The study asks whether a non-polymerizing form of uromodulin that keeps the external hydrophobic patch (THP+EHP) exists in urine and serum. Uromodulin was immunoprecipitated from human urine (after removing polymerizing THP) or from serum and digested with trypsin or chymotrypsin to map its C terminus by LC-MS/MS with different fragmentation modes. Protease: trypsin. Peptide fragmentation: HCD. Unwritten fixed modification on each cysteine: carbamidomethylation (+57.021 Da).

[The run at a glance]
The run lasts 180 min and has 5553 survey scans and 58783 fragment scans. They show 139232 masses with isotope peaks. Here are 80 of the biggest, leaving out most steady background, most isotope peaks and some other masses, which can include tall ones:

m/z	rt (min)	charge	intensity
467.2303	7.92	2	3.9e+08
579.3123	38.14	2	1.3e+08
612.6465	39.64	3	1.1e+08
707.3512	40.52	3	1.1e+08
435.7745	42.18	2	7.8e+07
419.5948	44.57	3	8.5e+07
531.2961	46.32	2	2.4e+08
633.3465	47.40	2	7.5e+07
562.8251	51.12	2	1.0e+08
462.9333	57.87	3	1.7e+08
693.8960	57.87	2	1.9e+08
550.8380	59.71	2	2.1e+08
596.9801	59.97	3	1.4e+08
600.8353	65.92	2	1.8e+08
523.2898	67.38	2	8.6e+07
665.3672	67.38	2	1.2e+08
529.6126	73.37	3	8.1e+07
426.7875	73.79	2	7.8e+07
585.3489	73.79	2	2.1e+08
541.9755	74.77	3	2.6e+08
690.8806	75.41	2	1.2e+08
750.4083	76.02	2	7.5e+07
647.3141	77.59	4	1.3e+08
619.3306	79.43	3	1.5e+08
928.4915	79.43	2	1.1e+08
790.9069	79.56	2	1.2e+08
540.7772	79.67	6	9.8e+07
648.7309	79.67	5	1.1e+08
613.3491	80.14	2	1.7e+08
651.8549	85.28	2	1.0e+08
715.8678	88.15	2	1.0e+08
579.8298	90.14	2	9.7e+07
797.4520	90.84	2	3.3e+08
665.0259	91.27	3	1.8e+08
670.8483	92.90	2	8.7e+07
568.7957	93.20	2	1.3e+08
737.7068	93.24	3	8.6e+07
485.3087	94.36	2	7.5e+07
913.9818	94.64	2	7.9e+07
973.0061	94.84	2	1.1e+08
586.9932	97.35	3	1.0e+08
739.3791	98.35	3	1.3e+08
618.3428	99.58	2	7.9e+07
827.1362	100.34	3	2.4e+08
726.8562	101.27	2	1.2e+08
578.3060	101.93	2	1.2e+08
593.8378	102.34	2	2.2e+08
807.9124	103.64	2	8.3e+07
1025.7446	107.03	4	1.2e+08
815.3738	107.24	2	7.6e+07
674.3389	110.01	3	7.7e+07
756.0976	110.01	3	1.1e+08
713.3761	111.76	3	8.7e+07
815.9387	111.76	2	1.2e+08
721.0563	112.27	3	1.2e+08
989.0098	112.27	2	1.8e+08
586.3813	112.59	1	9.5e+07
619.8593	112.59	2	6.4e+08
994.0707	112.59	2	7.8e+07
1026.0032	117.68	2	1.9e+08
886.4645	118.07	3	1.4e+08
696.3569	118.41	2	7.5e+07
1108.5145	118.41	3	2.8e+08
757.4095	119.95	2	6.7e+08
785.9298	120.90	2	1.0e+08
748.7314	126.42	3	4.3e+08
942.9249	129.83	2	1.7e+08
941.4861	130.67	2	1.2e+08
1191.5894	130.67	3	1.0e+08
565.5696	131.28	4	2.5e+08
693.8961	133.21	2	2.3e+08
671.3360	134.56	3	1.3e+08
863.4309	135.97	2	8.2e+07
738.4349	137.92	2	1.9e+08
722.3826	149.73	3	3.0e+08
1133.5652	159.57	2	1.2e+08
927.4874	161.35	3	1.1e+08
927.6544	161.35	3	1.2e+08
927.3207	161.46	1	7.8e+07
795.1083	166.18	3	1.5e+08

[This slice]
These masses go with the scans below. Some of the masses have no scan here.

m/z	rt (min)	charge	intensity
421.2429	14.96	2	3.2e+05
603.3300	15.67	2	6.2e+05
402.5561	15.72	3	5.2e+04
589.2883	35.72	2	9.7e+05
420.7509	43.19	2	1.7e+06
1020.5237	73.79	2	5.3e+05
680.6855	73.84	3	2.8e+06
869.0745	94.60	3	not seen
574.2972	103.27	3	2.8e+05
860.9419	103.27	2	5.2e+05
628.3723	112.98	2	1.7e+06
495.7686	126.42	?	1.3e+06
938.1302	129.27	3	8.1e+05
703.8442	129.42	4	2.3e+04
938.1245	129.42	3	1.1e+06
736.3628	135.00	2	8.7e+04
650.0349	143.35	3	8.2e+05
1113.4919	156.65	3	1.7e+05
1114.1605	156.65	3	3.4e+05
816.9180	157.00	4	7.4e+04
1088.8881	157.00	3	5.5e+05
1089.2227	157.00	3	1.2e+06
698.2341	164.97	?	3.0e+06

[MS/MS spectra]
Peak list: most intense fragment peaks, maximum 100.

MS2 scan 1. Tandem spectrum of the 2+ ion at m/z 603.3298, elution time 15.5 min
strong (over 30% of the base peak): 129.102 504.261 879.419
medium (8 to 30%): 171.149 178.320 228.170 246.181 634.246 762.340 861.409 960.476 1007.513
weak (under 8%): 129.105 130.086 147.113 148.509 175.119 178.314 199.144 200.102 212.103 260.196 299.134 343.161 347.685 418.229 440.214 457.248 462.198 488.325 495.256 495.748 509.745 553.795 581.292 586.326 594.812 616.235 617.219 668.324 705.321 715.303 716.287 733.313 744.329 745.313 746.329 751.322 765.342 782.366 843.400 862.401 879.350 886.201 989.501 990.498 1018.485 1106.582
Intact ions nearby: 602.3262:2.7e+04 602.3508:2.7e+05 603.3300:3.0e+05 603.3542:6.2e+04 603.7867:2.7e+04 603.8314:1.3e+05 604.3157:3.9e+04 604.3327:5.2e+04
Fragment annotation: [(147.11, "y1 +K"), (246.18, "y2 +V"), (418.23, "y4 +GD"), (581.29, "y5 +Y"), (668.32, "y6 +S"), (782.37, "y7 +N"), (879.42, "y8 +P"), (440.21, "y8++"), (1007.51, "y9 +K"), (504.26, "y9++"), (1106.58, "y10 +V"), (553.80, "y10++"), (199.14, "b2 +VV"), (960.48, "b9"), (129.10, "y1-H2O"), (130.09, "y1-NH3"), (228.17, "y2-H2O"), (765.34, "y7-NH3"), (861.41, "y8-H2O"), (862.40, "y8-NH3"), (989.50, "y9-H2O"), (495.26, "y9-H2O++"), (495.75, "y9-NH3++"), (171.15, "a2"), (594.81, "prec-NH3++"), (212.10, "internal PN"), (299.13, "internal PNS"), (462.20, "internal PNSY"), (634.25, "internal PNSYGD")]
Peptide candidates:
  VVKPNSYGDVK: near certain, 99%

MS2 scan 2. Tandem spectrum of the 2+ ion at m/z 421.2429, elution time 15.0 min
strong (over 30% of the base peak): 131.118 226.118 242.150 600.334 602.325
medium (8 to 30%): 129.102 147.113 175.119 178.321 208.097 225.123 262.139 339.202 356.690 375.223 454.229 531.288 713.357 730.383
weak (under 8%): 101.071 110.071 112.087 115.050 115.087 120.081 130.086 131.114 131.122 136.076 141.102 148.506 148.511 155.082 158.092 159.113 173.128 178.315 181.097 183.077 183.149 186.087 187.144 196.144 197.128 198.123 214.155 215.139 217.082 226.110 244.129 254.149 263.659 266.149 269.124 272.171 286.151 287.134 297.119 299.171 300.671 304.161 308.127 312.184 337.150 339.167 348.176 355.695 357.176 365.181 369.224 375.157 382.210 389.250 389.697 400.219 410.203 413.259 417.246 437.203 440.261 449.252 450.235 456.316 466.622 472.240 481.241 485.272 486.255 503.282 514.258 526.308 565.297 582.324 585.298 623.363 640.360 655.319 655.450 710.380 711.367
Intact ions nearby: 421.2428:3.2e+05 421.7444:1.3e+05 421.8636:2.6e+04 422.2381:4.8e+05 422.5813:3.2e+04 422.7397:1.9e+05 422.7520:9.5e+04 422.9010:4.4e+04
Fragment annotation: [(147.11, "y1 +K"), (262.14, "y2 +D"), (375.22, "y3 +I"), (503.28, "y4 +Q"), (600.33, "y5 +P"), (300.67, "y5++"), (242.15, "b2 +LQ"), (339.20, "b3 +P"), (129.10, "y1-H2O"), (130.09, "y1-NH3"), (244.13, "y2-H2O"), (485.27, "y4-H2O"), (486.26, "y4-NH3"), (582.32, "y5-H2O"), (710.38, "y6-H2O"), (711.37, "y6-NH3"), (355.70, "y6-H2O++"), (225.12, "b2-NH3"), (449.25, "b4-H2O"), (450.24, "b4-NH3"), (214.16, "a2"), (357.18, "internal QID"), (454.23, "internal PQID"), (101.07, "Imm-Q")]
Peptide candidates:
  LQPQIDK: likely, 65%
  LQPQLDK: long shot, 20%
  something unlisted: long shot, 15%
I/L variants: identical fragment masses.

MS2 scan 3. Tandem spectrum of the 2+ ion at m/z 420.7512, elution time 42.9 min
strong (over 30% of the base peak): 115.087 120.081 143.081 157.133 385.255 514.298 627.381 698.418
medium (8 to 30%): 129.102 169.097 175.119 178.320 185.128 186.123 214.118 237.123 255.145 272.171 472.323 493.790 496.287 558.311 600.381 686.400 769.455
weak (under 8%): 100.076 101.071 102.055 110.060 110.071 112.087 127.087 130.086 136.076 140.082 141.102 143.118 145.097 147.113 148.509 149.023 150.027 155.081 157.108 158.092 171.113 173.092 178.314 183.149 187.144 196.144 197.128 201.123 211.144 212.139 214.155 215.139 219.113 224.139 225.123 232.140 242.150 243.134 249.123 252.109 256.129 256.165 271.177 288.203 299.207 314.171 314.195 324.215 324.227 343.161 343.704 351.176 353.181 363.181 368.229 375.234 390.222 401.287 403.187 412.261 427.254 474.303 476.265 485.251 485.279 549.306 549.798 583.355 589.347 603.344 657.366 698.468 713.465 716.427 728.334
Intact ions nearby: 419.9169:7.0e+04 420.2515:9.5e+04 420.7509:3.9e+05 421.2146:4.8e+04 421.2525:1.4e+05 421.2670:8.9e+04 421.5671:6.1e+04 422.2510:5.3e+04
Fragment annotation: [(175.12, "y1 +R"), (272.17, "y2 +P"), (385.26, "y3 +L"), (514.30, "y4 +E"), (627.38, "y5 +I"), (314.20, "y5++"), (698.42, "y6 +A"), (769.46, "y7 +A"), (143.08, "b2 +AA"), (214.12, "b3 +A"), (157.11, "y1-H2O"), (158.09, "y1-NH3"), (255.15, "y2-NH3"), (368.23, "y3-NH3"), (496.29, "y4-H2O"), (115.09, "a2"), (186.12, "a3"), (157.13, "internal AI-CO"), (183.15, "internal LP-CO"), (185.13, "internal AI"), (211.14, "internal LP"), (215.14, "internal IE-CO"), (225.12, "internal IE-H2O"), (243.13, "internal IE"), (256.17, "internal AAI"), (314.17, "internal AIE"), (427.25, "internal AIEL"), (102.06, "Imm-E"), (112.09, "Imm-R-NH3")]
Peptide candidates:
  AAAIELPR: near certain, 99%
Probably mixed in: ATTLGKPIIMGR/3 at m/z 419.92, with b2 173.09, y2 232.14, y3 363.18, y4 476.27, y5 589.35, y6 686.40

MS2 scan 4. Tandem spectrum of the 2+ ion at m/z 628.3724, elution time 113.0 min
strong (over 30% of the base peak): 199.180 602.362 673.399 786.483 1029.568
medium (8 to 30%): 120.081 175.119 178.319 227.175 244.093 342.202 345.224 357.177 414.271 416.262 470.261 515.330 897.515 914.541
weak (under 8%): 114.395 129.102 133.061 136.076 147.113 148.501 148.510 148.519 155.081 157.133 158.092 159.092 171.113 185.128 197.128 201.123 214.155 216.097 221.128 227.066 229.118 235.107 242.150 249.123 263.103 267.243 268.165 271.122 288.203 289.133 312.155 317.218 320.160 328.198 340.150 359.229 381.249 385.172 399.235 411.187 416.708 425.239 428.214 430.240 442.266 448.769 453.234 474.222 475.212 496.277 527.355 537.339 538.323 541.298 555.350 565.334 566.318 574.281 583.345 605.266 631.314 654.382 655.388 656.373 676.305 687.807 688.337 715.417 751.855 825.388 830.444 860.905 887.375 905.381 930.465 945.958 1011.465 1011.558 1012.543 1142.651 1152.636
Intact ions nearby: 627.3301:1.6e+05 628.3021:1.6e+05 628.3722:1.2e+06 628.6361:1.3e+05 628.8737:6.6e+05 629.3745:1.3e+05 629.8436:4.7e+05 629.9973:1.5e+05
Fragment annotation: [(175.12, "y1 +R"), (288.20, "y2 +L"), (345.22, "y3 +G"), (416.26, "y4 +A"), (515.33, "y5 +V"), (602.36, "y6 +S"), (673.40, "y7 +A"), (786.48, "y8 +L"), (914.54, "y9 +Q"), (1029.57, "y10 +D"), (1142.65, "y11 +L"), (227.18, "b2 +LL"), (342.20, "b3 +D"), (470.26, "b4 +Q"), (583.35, "b5 +L"), (654.38, "b6 +A"), (158.09, "y1-NH3"), (328.20, "y3-NH3"), (399.24, "y4-NH3"), (655.39, "y7-H2O"), (656.37, "y7-NH3"), (897.52, "y9-NH3"), (448.77, "y9-H2O++"), (1011.56, "y10-H2O"), (1012.54, "y10-NH3"), (453.23, "b4-NH3"), (565.33, "b5-H2O"), (566.32, "b5-NH3"), (199.18, "a2"), (442.27, "a4"), (555.35, "a5"), (157.13, "internal LA-CO"), (171.11, "internal VA"), (185.13, "internal LA"), (201.12, "internal LD-CO"), (214.16, "internal QL-CO"), (216.10, "internal DQ-CO"), (229.12, "internal LD"), (242.15, "internal QL"), (244.09, "internal DQ"), (357.18, "internal LDQ"), (428.21, "internal DQLA")]
Peptide candidates:
  LLDQLASVAGLR: near certain, 99%

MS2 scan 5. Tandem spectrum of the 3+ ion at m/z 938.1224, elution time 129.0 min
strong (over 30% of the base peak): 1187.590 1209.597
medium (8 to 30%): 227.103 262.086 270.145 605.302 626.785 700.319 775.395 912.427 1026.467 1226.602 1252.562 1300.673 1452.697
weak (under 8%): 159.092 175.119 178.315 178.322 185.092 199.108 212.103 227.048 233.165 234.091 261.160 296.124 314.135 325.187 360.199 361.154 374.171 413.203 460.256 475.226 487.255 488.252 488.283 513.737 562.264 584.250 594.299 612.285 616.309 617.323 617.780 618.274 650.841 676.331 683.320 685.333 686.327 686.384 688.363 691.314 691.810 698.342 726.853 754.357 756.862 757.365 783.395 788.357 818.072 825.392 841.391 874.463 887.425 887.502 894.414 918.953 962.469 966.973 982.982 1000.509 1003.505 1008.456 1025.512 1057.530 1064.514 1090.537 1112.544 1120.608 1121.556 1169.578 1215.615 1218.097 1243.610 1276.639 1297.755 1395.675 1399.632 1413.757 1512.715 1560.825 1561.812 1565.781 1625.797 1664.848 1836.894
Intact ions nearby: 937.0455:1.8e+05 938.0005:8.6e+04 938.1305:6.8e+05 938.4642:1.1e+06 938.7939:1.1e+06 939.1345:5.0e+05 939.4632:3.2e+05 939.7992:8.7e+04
Fragment annotation: [(175.12, "y1 +R"), (360.20, "y3 +QG"), (475.23, "y4 +D"), (612.29, "y5 +H"), (683.32, "y6 +A"), (754.36, "y7 +A"), (841.39, "y8 +S"), (912.43, "y9 +A"), (1025.51, "y10 +L"), (1112.54, "y11 +S"), (1209.60, "y12 +P"), (605.30, "y12++"), (1395.68, "y13 +W"), (698.34, "y13++"), (1452.70, "y14 +G"), (726.85, "y14++"), (1565.78, "y15 +I"), (783.40, "y15++"), (1664.85, "y16 +V"), (1836.89, "y18 +GD"), (918.95, "y18++"), (982.98, "y20++ +GA"), (1064.51, "y21++ +Y"), (1226.60, "y24++ +PNI"), (818.07, "y24+++"), (262.09, "b2 +TC"), (361.15, "b3 +V"), (685.33, "b6 +PNI"), (1169.58, "b23++"), (894.41, "y9-H2O"), (234.09, "a2"), (325.19, "internal PNI"), (488.25, "internal PNIY"), (616.31, "internal PNIYGA"), (159.09, "Imm-W")]
Peptide candidates:
  TCVPNIYGAGDVIGWPSLASAAHDQGR: near certain, 99%
Probably mixed in: DIAM(+15.99)HVAASNPEFLLPSEVSAEAIER/3 at m/z 938.14, with y4 488.28, b5 584.25, y5 617.32, y6 688.36, y7 775.40, b8 825.39, y8 874.46, y9 1003.51, b10 1026.47, y10 1090.54, y11 1187.59, b12 1252.56, y12 1300.67, b13 1399.63, y13 1413.76, b14 1512.72, y14 1560.83, b15 1625.80

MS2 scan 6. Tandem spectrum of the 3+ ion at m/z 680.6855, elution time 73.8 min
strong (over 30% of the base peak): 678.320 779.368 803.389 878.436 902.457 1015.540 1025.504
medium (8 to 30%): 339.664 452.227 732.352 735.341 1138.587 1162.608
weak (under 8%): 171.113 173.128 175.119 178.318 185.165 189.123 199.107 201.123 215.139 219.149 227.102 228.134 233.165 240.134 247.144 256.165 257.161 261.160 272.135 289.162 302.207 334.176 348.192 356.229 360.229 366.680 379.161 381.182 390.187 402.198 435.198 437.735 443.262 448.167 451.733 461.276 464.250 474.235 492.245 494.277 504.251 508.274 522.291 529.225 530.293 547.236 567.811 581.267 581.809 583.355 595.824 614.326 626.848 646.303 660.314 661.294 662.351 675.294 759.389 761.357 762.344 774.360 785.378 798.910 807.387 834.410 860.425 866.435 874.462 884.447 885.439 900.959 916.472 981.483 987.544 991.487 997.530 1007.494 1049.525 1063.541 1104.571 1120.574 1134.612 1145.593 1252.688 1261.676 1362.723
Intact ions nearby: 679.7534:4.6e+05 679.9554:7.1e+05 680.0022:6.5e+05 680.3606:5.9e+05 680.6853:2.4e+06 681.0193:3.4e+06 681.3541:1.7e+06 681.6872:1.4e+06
Fragment annotation: [(175.12, "y1 +R"), (289.16, "y2 +N"), (452.23, "y3 +Y"), (581.27, "y4 +E"), (678.32, "y5 +P"), (339.66, "y5++"), (779.37, "y6 +T"), (390.19, "y6++"), (878.44, "y7 +V"), (1025.50, "y8 +F"), (1138.59, "y9 +L"), (257.16, "b2 +KQ"), (356.23, "b3 +V"), (443.26, "b4 +S"), (530.29, "b5 +S"), (732.35, "b7 +SD"), (366.68, "b7++"), (803.39, "b8 +A"), (402.20, "b8++"), (902.46, "b9 +V"), (451.73, "b9++"), (1015.54, "b10 +L"), (508.27, "b10++"), (1162.61, "b11 +F"), (581.81, "b11++"), (1261.68, "b12 +V"), (1362.72, "b13 +T"), (272.14, "y2-NH3"), (435.20, "y3-NH3"), (660.31, "y5-H2O"), (661.29, "y5-NH3"), (761.36, "y6-H2O"), (762.34, "y6-NH3"), (381.18, "y6-H2O++"), (860.43, "y7-H2O"), (1007.49, "y8-H2O"), (504.25, "y8-H2O++"), (1120.57, "y9-H2O"), (240.13, "b2-NH3"), (785.38, "b8-H2O"), (884.45, "b9-H2O"), (885.44, "b9-NH3"), (997.53, "b10-H2O"), (1145.59, "b11-NH3"), (874.46, "a9"), (987.54, "a10"), (1134.61, "a11"), (171.11, "internal AV"), (173.13, "internal VT-CO"), (199.11, "internal TP"), (201.12, "internal VT"), (219.15, "internal FV-CO"), (227.10, "internal PE"), (228.13, "internal QV"), (233.17, "internal LF-CO"), (247.14, "internal FV"), (261.16, "internal LF"), (348.19, "internal FVT"), (360.23, "internal VLF"), (461.28, "internal LFVT")]
Peptide candidates:
  KQVSSSDAVLFVTPEYNR: near certain, 99%

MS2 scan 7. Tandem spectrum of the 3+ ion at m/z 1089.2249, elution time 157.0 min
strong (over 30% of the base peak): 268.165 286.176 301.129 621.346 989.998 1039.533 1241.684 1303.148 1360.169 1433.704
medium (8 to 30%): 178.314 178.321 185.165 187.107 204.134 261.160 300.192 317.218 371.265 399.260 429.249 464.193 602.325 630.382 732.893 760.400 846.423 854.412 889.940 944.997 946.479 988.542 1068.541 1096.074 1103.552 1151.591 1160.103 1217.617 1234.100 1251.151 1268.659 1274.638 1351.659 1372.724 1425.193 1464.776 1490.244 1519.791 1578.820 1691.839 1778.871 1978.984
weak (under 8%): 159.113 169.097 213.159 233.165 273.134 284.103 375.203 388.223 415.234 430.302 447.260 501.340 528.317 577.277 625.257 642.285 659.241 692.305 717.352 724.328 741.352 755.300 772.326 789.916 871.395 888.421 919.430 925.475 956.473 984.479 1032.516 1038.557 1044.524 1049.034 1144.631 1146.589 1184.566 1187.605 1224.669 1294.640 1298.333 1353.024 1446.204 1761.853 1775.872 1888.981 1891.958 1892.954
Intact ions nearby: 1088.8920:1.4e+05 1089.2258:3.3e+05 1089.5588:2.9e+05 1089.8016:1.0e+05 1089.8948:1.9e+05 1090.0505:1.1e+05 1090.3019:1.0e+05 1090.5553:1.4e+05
Fragment annotation: [(204.13, "y2 +GK"), (317.22, "y3 +L"), (159.11, "y3++"), (430.30, "y4 +L"), (501.34, "y5 +A"), (630.38, "y6 +E"), (988.54, "y9 +SRD"), (1144.63, "y11 +GV"), (1241.68, "y12 +P"), (621.35, "y12++"), (1372.72, "y13 +M"), (1519.79, "y14 +F"), (760.40, "y14++"), (1691.84, "y16 +GD"), (846.42, "y16++"), (1778.87, "y17 +S"), (889.94, "y17++"), (1891.96, "y18 +L"), (1978.98, "y19 +S"), (990.00, "y19++"), (1039.53, "y20++ +V"), (1096.07, "y21++ +L"), (1160.10, "y22++ +Q"), (1217.62, "y23++ +D"), (1274.64, "y24++ +N"), (1303.15, "y25++ +G"), (1360.17, "y26++ +N"), (1433.70, "y27++ +F"), (1490.24, "y28++ +I"), (187.11, "b2 +VS"), (286.18, "b3 +V"), (399.26, "b4 +I"), (1187.61, "b11"), (300.19, "y3-NH3"), (1224.67, "y12-NH3"), (1761.85, "y17-NH3"), (1151.59, "y22-NH3++"), (1294.64, "y25-NH3++"), (1351.66, "y26-NH3++"), (1425.19, "y27-NH3++"), (169.10, "b2-H2O"), (268.17, "b3-H2O"), (528.32, "b5-H2O"), (1268.66, "b12-H2O"), (371.27, "a4"), (185.17, "internal VI-CO"), (213.16, "internal VI"), (233.17, "internal IF-CO"), (261.16, "internal IF"), (375.20, "internal IFN"), (447.26, "internal SVIF"), (1892.95, "y18 isotope")]
Peptide candidates:
  VSVIFNGNDQLVSLSGDFMPGVSRDEALLGK via the M+1 peak: near certain, 99%

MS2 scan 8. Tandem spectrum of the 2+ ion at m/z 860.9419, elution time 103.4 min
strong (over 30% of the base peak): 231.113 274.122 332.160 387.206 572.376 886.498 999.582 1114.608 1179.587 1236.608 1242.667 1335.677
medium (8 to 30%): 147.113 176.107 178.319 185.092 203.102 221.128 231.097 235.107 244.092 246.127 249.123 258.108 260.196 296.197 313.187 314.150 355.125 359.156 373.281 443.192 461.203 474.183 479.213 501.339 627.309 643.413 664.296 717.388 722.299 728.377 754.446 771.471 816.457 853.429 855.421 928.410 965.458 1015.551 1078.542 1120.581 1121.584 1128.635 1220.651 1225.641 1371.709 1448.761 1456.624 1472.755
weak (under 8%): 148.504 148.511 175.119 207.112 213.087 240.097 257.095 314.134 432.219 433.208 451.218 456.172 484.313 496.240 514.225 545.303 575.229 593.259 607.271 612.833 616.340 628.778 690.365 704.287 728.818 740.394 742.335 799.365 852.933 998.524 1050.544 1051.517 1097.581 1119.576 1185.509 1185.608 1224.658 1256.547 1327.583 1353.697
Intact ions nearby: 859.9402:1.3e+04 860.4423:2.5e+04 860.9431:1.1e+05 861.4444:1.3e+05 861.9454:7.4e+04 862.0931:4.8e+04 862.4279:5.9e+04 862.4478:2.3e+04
Fragment annotation: [(147.11, "y1 +K"), (260.20, "y2 +I"), (373.28, "y3 +L"), (501.34, "y4 +Q"), (572.38, "y5 +A"), (643.41, "y6 +A"), (771.47, "y7 +Q"), (886.50, "y8 +D"), (999.58, "y9 +I"), (1114.61, "y10 +D"), (1242.67, "y11 +Q"), (1371.71, "y12 +E"), (1472.76, "y13 +T"), (249.12, "b2 +FT"), (479.21, "b4 +TE"), (607.27, "b5 +Q"), (722.30, "b6 +D"), (484.31, "y4-NH3"), (754.45, "y7-NH3"), (1097.58, "y10-NH3"), (1224.66, "y11-H2O"), (1225.64, "y11-NH3"), (612.83, "y11-H2O++"), (1353.70, "y12-H2O"), (231.11, "b2-H2O"), (332.16, "b3-H2O"), (461.20, "b4-H2O"), (704.29, "b6-H2O"), (221.13, "a2"), (451.22, "a4"), (185.09, "internal TT-H2O"), (203.10, "internal TT"), (213.09, "internal TE-H2O"), (231.10, "internal TE"), (240.10, "internal EQ-H2O"), (244.09, "internal QD"), (258.11, "internal EQ"), (313.19, "internal AQL"), (359.16, "internal TEQ"), (474.18, "internal TEQD")]
Peptide candidates:
  FTTEQDIDQAAQLIK: near certain, 99%
Probably mixed in: LCIVGPTQYTDDLVK/2 at m/z 861.44, with b2 274.12, b3 387.21, y6 690.37, y7 853.43, y10 1179.59, y11 1236.61, y12 1335.68, y13 1448.76

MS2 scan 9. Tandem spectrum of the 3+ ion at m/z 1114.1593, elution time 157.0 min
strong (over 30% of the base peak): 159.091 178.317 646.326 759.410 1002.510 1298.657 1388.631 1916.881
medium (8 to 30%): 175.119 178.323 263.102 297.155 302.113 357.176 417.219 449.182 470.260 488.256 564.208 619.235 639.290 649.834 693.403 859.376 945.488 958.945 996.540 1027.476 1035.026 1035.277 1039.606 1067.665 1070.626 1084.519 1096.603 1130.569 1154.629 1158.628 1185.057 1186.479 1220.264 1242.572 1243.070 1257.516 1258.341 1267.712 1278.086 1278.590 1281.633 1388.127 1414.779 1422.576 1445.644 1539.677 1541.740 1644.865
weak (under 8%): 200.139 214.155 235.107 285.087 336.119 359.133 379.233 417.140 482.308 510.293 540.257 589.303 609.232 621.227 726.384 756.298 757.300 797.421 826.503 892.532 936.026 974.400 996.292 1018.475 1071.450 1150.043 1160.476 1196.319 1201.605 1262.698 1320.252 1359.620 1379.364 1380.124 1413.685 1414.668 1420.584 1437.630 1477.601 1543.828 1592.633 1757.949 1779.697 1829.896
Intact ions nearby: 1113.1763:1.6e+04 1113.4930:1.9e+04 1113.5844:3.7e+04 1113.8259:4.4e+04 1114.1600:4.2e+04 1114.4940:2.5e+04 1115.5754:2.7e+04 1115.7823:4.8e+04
Fragment annotation: [(175.12, "y1 +R"), (417.22, "y3 +NQ"), (488.26, "y4 +A"), (589.30, "y5 +T"), (646.33, "y6 +G"), (759.41, "y7 +I"), (945.49, "y8 +W"), (1002.51, "y9 +G"), (1130.57, "y10 +Q"), (1201.61, "y11 +A"), (1298.66, "y12 +P"), (649.83, "y12++"), (1413.69, "y13 +D"), (1541.74, "y14 +Q"), (1916.88, "y17 +PYD"), (958.95, "y17++"), (1027.48, "y18++ +H"), (1185.06, "y21++ +AML"), (1242.57, "y22++ +D"), (1278.09, "y23++ +A"), (1359.62, "y24++ +Y"), (1388.13, "y25++ +G"), (1445.64, "y26++ +D"), (263.10, "b2 +FD"), (449.18, "b3 +W"), (564.21, "b4 +D"), (621.23, "b5 +G"), (1422.58, "b12"), (1281.63, "y12-NH3"), (1018.48, "y18-H2O++"), (1779.70, "b15-H2O"), (1160.48, "b20-NH3++"), (235.11, "a2"), (297.16, "internal PAQ"), (302.11, "internal DW"), (336.12, "internal DGY"), (359.13, "internal WDG"), (417.14, "internal DWD"), (540.26, "internal PAQGW"), (619.24, "internal PYDQD"), (159.09, "Imm-W"), (1243.07, "y22++ isotope"), (1278.59, "y23++ isotope"), (1388.63, "y25++ isotope")]
Peptide candidates:
  FDWDGYADAMLHPYDQDPAQGWIGTANQR via the M+2 peak: near certain, 99%

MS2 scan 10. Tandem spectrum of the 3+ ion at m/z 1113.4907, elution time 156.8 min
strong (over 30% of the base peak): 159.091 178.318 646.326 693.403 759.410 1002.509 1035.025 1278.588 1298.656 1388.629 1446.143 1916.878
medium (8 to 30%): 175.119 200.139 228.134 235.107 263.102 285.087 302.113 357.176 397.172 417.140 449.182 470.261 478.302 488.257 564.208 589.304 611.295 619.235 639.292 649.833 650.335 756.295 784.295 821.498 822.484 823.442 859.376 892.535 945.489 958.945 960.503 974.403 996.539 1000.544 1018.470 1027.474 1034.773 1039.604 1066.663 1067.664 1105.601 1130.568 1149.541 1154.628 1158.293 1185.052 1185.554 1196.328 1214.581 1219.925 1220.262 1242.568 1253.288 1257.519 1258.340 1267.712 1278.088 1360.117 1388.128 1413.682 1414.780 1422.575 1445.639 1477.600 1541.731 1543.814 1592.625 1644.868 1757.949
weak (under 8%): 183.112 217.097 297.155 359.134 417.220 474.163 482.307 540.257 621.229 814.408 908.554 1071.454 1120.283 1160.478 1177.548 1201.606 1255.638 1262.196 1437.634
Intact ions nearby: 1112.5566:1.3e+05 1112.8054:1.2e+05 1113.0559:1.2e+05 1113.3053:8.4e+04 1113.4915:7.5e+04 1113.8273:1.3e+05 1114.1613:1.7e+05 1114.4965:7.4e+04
Fragment annotation: [(175.12, "y1 +R"), (417.22, "y3 +NQ"), (488.26, "y4 +A"), (589.30, "y5 +T"), (646.33, "y6 +G"), (759.41, "y7 +I"), (945.49, "y8 +W"), (1002.51, "y9 +G"), (1130.57, "y10 +Q"), (1201.61, "y11 +A"), (1298.66, "y12 +P"), (649.83, "y12++"), (1413.68, "y13 +D"), (1541.73, "y14 +Q"), (1916.88, "y17 +PYD"), (958.95, "y17++"), (1027.47, "y18++ +H"), (1149.54, "y20++ +ML"), (1185.05, "y21++ +A"), (1242.57, "y22++ +D"), (1278.09, "y23++ +A"), (1388.13, "y25++ +GY"), (1445.64, "y26++ +D"), (263.10, "b2 +FD"), (449.18, "b3 +W"), (564.21, "b4 +D"), (621.23, "b5 +G"), (784.30, "b6 +Y"), (1422.58, "b12"), (1018.47, "y18-H2O++"), (235.11, "a2"), (756.30, "a6"), (297.16, "internal PAQ"), (302.11, "internal DW"), (359.13, "internal WDG"), (417.14, "internal DWD"), (474.16, "internal DWDG"), (540.26, "internal PAQGW"), (619.24, "internal PYDQD"), (159.09, "Imm-W"), (650.34, "y12++ isotope"), (1185.55, "y21++ isotope"), (1278.59, "y23++ isotope"), (1388.63, "y25++ isotope"), (1446.14, "y26++ isotope")]
Peptide candidates:
  FDWDGYADAMLHPYDQDPAQGWIGTANQR: near certain, 99%

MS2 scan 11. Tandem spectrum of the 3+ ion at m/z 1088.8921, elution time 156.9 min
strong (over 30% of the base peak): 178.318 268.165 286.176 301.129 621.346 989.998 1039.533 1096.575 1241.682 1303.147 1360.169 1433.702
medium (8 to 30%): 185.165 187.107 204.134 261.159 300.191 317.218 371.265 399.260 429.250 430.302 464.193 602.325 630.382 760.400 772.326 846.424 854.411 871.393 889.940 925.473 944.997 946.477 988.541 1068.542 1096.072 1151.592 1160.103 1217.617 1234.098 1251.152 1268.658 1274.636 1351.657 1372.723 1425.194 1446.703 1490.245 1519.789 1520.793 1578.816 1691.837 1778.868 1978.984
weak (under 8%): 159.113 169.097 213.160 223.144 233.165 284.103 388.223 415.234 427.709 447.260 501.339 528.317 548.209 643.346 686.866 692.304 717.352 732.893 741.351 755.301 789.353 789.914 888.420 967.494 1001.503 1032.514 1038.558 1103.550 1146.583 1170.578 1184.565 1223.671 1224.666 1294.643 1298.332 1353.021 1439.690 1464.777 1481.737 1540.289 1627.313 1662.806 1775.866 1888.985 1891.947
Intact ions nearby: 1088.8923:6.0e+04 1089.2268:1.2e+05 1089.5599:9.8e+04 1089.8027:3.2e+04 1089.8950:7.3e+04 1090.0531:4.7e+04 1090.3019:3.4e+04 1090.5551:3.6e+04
Fragment annotation: [(204.13, "y2 +GK"), (317.22, "y3 +L"), (159.11, "y3++"), (430.30, "y4 +L"), (501.34, "y5 +A"), (630.38, "y6 +E"), (988.54, "y9 +SRD"), (1241.68, "y12 +PGV"), (621.35, "y12++"), (1372.72, "y13 +M"), (686.87, "y13++"), (1519.79, "y14 +F"), (760.40, "y14++"), (1691.84, "y16 +GD"), (846.42, "y16++"), (1778.87, "y17 +S"), (889.94, "y17++"), (1891.95, "y18 +L"), (1978.98, "y19 +S"), (990.00, "y19++"), (1039.53, "y20++ +V"), (1096.07, "y21++ +L"), (1160.10, "y22++ +Q"), (1217.62, "y23++ +D"), (1274.64, "y24++ +N"), (1303.15, "y25++ +G"), (1360.17, "y26++ +N"), (1433.70, "y27++ +F"), (1490.25, "y28++ +I"), (187.11, "b2 +VS"), (286.18, "b3 +V"), (399.26, "b4 +I"), (300.19, "y3-NH3"), (1223.67, "y12-H2O"), (1224.67, "y12-NH3"), (1151.59, "y22-NH3++"), (1294.64, "y25-NH3++"), (1351.66, "y26-NH3++"), (1425.19, "y27-NH3++"), (1481.74, "y28-NH3++"), (169.10, "b2-H2O"), (268.17, "b3-H2O"), (528.32, "b5-H2O"), (643.35, "b6-NH3"), (1170.58, "b11-NH3"), (1268.66, "b12-H2O"), (371.27, "a4"), (185.17, "internal VI-CO"), (213.16, "internal VI"), (233.17, "internal IF-CO"), (261.16, "internal IF"), (447.26, "internal SVIF"), (1096.58, "y21++ isotope"), (1520.79, "y14 isotope")]
Peptide candidates:
  VSVIFNGNDQLVSLSGDFMPGVSRDEALLGK: near certain, 99%

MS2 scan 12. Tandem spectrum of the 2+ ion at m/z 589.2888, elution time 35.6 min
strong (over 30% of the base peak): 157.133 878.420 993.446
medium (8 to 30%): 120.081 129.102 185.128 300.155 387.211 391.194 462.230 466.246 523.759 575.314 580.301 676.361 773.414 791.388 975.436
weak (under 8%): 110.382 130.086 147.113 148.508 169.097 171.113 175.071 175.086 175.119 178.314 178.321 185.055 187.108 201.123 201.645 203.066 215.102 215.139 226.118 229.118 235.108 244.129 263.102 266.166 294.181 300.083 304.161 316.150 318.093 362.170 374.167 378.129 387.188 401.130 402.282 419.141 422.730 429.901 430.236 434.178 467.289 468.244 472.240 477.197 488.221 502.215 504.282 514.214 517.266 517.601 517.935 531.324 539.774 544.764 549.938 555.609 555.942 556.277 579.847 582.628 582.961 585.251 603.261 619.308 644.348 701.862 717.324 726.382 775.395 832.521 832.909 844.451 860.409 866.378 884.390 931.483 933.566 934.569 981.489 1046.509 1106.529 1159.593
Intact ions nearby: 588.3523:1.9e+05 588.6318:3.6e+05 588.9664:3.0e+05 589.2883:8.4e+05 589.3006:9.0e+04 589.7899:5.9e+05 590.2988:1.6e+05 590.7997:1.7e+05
Fragment annotation: [(175.12, "y1 +R"), (304.16, "y2 +E"), (391.19, "y3 +S"), (462.23, "y4 +A"), (575.31, "y5 +L"), (676.36, "y6 +T"), (791.39, "y7 +D"), (878.42, "y8 +S"), (993.45, "y9 +D"), (1106.53, "y10 +L"), (185.13, "b2 +AL"), (300.16, "b3 +D"), (387.19, "b4 +S"), (502.22, "b5 +D"), (603.26, "b6 +T"), (374.17, "y3-NH3"), (860.41, "y8-H2O"), (975.44, "y9-H2O"), (488.22, "y9-H2O++"), (544.76, "y10-H2O++"), (585.25, "b6-H2O"), (157.13, "a2"), (175.07, "internal DS-CO"), (185.06, "internal DS-H2O"), (201.12, "internal LD-CO"), (203.07, "internal DS"), (215.14, "internal TL"), (229.12, "internal LD"), (300.08, "internal DSD-H2O"), (316.15, "internal LDS"), (318.09, "internal DSD"), (419.14, "internal DSDT")]
Peptide candidates:
  ALDSDTLASER: near certain, 99%

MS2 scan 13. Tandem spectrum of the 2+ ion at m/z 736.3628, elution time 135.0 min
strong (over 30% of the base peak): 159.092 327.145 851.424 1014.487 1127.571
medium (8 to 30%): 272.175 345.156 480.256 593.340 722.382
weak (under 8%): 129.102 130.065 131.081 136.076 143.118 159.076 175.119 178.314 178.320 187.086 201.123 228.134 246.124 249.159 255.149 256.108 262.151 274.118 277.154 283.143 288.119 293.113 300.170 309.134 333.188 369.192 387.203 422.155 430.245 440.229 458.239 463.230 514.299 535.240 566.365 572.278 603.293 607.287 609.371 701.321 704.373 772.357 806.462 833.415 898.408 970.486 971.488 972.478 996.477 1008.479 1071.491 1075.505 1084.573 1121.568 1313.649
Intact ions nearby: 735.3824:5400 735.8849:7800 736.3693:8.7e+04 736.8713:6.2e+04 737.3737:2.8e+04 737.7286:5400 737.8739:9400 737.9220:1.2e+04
Fragment annotation: [(175.12, "y1 +R"), (262.15, "y2 +S"), (333.19, "y3 +A"), (480.26, "y4 +F"), (593.34, "y5 +L"), (722.38, "y6 +E"), (851.42, "y7 +E"), (1014.49, "y8 +Y"), (1127.57, "y9 +L"), (1313.65, "y10 +W"), (159.08, "b2 +AS"), (345.16, "b3 +W"), (458.24, "b4 +L"), (463.23, "y4-NH3"), (704.37, "y6-H2O"), (833.42, "y7-H2O"), (996.48, "y8-H2O"), (327.15, "b3-H2O"), (440.23, "b4-H2O"), (603.29, "b5-H2O"), (131.08, "a2"), (430.25, "a4"), (246.12, "internal SW-CO"), (249.16, "internal LY-CO"), (256.11, "internal SW-H2O"), (272.18, "internal WL-CO"), (274.12, "internal SW"), (277.15, "internal LY"), (293.11, "internal YE"), (300.17, "internal WL"), (369.19, "internal SWL-H2O"), (387.20, "internal SWL"), (422.16, "internal YEE"), (535.24, "internal LYEE"), (136.08, "Imm-Y"), (159.09, "Imm-W")]
Peptide candidates:
  ASWLYEELFASR: near certain, 99%

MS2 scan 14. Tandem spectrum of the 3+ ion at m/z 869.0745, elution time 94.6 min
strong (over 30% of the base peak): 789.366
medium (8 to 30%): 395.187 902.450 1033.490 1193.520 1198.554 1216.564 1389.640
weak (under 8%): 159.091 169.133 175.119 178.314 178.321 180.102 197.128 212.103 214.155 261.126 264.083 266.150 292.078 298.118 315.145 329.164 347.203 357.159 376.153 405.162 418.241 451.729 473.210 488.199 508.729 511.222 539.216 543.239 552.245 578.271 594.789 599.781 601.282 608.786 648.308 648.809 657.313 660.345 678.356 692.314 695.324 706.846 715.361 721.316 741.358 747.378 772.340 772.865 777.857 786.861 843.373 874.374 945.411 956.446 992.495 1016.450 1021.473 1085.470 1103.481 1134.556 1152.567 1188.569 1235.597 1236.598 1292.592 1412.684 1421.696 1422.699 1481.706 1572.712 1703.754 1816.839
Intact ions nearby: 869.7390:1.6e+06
Fragment annotation: [(175.12, "y1 +R"), (347.20, "y3 +AT"), (418.24, "y4 +A"), (578.27, "y5 +C"), (692.31, "y6 +N"), (789.37, "y7 +P"), (395.19, "y7++"), (902.45, "y8 +I"), (451.73, "y8++"), (1033.49, "y9 +M"), (1193.52, "y10 +C"), (1292.59, "y11 +V"), (1389.64, "y12 +P"), (695.32, "y12++"), (261.13, "b2 +IM(+15.99)"), (376.15, "b3 +D"), (539.22, "b4 +Y"), (874.37, "b7 +PTH"), (945.41, "b8 +A"), (473.21, "b8++"), (1016.45, "b9 +A"), (508.73, "b9++"), (1103.48, "b10 +S"), (552.25, "b10++"), (1216.56, "b11 +L"), (608.79, "b11++"), (657.31, "b12++ +P"), (1412.68, "b13 +V"), (706.85, "b13++"), (1572.71, "b14 +C"), (786.86, "b14++"), (1703.75, "b15 +M"), (1816.84, "b16 +I"), (772.34, "y7-NH3"), (197.13, "b2-CH4SO"), (1085.47, "b10-H2O"), (543.24, "b10-H2O++"), (1152.57, "b11-CH4SO"), (1198.55, "b11-H2O"), (599.78, "b11-H2O++"), (648.31, "b12-H2O++"), (777.86, "b14-H2O++"), (843.37, "b15-H2O++"), (511.22, "a4"), (1188.57, "a11"), (212.10, "internal PN"), (264.08, "internal CM-CO"), (292.08, "internal CM"), (357.16, "internal PVC"), (405.16, "internal CMI"), (488.20, "internal PVCM"), (601.28, "internal PVCMI"), (648.81, "b12-H2O++ isotope")]
Peptide candidates:
  IM(+15.99)DYPTHAASLPVCMIPNCAATR: near certain, 99%

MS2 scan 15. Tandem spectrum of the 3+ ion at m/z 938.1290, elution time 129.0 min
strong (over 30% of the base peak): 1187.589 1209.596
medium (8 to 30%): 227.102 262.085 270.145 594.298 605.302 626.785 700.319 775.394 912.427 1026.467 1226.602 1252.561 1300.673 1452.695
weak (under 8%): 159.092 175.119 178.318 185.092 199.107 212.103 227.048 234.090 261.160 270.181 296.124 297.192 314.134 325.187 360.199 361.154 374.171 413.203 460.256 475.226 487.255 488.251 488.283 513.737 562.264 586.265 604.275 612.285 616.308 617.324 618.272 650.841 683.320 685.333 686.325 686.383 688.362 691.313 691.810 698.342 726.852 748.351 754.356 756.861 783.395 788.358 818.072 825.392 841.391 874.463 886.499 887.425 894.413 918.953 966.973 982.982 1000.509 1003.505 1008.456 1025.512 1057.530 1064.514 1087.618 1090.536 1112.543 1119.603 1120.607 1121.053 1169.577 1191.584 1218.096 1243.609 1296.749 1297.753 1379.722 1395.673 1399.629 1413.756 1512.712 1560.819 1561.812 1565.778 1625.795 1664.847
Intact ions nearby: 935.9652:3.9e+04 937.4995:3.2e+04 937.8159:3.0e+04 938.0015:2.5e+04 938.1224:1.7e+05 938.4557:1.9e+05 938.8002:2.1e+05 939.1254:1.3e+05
The same precursor as scan 5 and at about the same time. Shared peaks include that scan's y15, y15++, y16, y18++, y20++, y21++, y24++ and y24+++.
Fragment annotation: [(175.12, "y1 +R"), (360.20, "y3 +QG"), (475.23, "y4 +D"), (612.29, "y5 +H"), (683.32, "y6 +A"), (754.36, "y7 +A"), (841.39, "y8 +S"), (912.43, "y9 +A"), (1025.51, "y10 +L"), (1112.54, "y11 +S"), (1209.60, "y12 +P"), (605.30, "y12++"), (1395.67, "y13 +W"), (698.34, "y13++"), (1452.70, "y14 +G"), (726.85, "y14++"), (1565.78, "y15 +I"), (783.40, "y15++"), (1664.85, "y16 +V"), (918.95, "y18++ +GD"), (982.98, "y20++ +GA"), (1064.51, "y21++ +Y"), (1121.05, "y22++ +I"), (1226.60, "y24++ +PN"), (818.07, "y24+++"), (262.09, "b2 +TC"), (361.15, "b3 +V"), (685.33, "b6 +PNI"), (1169.58, "b23++"), (894.41, "y9-H2O"), (1191.58, "y12-H2O"), (234.09, "a2"), (270.18, "internal VIG"), (325.19, "internal PNI"), (488.25, "internal PNIY"), (616.31, "internal PNIYGA"), (159.09, "Imm-W")]
Peptide candidates:
  TCVPNIYGAGDVIGWPSLASAAHDQGR: very likely, 90%
Probably mixed in: DIAM(+15.99)HVAASNPEFLLPSEVSAEAIER/3 at m/z 938.13, with y4 488.28, y5 617.32, y6 688.36, y7 775.39, b8 825.39, y8 874.46, y9 1003.51, b10 1026.47, y10 1090.54, y11 1187.59, b12 1252.56, y12 1300.67, b13 1399.63, y13 1413.76, b14 1512.71, y14 1560.82, b15 1625.80

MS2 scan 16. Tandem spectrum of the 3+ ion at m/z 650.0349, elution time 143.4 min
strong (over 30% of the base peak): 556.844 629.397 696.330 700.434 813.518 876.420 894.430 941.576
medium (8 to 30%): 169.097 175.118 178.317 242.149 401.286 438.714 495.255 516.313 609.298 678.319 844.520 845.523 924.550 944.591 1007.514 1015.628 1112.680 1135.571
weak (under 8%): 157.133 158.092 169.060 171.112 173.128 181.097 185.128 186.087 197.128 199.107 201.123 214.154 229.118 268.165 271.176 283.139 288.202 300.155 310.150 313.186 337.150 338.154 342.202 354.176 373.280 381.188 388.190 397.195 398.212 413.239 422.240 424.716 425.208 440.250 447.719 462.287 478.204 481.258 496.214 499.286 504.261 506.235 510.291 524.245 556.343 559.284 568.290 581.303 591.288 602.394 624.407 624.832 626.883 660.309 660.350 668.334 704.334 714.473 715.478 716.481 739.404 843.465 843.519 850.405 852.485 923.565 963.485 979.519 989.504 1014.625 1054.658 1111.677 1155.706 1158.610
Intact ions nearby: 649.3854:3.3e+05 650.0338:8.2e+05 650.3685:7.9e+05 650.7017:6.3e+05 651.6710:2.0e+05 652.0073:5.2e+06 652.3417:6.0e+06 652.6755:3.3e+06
Fragment annotation: [(175.12, "y1 +R"), (288.20, "y2 +I"), (401.29, "y3 +L"), (516.31, "y4 +D"), (629.40, "y5 +I"), (700.43, "y6 +A"), (813.52, "y7 +L"), (941.58, "y8 +Q"), (1054.66, "y9 +L"), (1155.71, "y10 +T"), (626.88, "y11++ +P"), (310.15, "b3 +TAH"), (381.19, "b4 +A"), (496.21, "b5 +D"), (609.30, "b6 +L"), (696.33, "b7 +S"), (397.20, "b8++ +P"), (894.43, "b9 +T"), (447.72, "b9++"), (1007.51, "b10 +L"), (504.26, "b10++"), (1135.57, "b11 +Q"), (568.29, "b11++"), (624.83, "b12++ +L"), (660.35, "b13++ +A"), (158.09, "y1-NH3"), (271.18, "y2-NH3"), (499.29, "y4-NH3"), (923.57, "y8-H2O"), (924.55, "y8-NH3"), (462.29, "y8-H2O++"), (478.20, "b5-H2O"), (591.29, "b6-H2O"), (678.32, "b7-H2O"), (388.19, "b8-H2O++"), (876.42, "b9-H2O"), (438.71, "b9-H2O++"), (989.50, "b10-H2O"), (495.26, "b10-H2O++"), (559.28, "b11-H2O++"), (581.30, "a6"), (668.33, "a7"), (979.52, "a10"), (157.13, "internal LA-CO"), (171.11, "internal PT-CO"), (173.13, "internal LS-CO"), (181.10, "internal PT-H2O"), (185.13, "internal LA"), (199.11, "internal PT"), (201.12, "internal LS"), (214.15, "internal LQ-CO"), (229.12, "internal DL"), (242.15, "internal LQ"), (300.16, "internal ADL"), (313.19, "internal QLA"), (342.20, "internal IDL"), (413.24, "internal LAID"), (440.25, "internal PTLQ")]
Peptide candidates:
  TAHADLSPTLQLAIDLIR: near certain, 99%

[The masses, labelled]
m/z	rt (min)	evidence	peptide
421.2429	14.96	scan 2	LQPQIDK (I or L uncertain)
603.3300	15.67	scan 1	VVKPNSYGDVK
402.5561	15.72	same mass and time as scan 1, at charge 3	VVKPNSYGDVK
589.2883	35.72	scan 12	ALDSDTLASER
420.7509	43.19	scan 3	AAAIELPR
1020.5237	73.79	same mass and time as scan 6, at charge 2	KQVSSSDAVLFVTPEYNR
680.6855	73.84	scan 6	KQVSSSDAVLFVTPEYNR
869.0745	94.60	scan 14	IM(+15.99)DYPTHAASLPVCMIPNCAATR
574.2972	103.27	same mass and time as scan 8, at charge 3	FTTEQDIDQAAQLIK
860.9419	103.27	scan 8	FTTEQDIDQAAQLIK
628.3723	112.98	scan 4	LLDQLASVAGLR
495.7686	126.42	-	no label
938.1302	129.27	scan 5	TCVPNIYGAGDVIGWPSLASAAHDQGR
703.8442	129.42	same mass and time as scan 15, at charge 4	TCVPNIYGAGDVIGWPSLASAAHDQGR
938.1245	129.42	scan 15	TCVPNIYGAGDVIGWPSLASAAHDQGR
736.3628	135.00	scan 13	ASWLYEELFASR
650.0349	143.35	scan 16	TAHADLSPTLQLAIDLIR
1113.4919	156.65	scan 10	FDWDGYADAMLHPYDQDPAQGWIGTANQR
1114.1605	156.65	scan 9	FDWDGYADAMLHPYDQDPAQGWIGTANQR via the M+2 peak
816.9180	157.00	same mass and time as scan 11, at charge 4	VSVIFNGNDQLVSLSGDFMPGVSRDEALLGK
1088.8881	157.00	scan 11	VSVIFNGNDQLVSLSGDFMPGVSRDEALLGK
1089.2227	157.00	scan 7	VSVIFNGNDQLVSLSGDFMPGVSRDEALLGK via the M+1 peak
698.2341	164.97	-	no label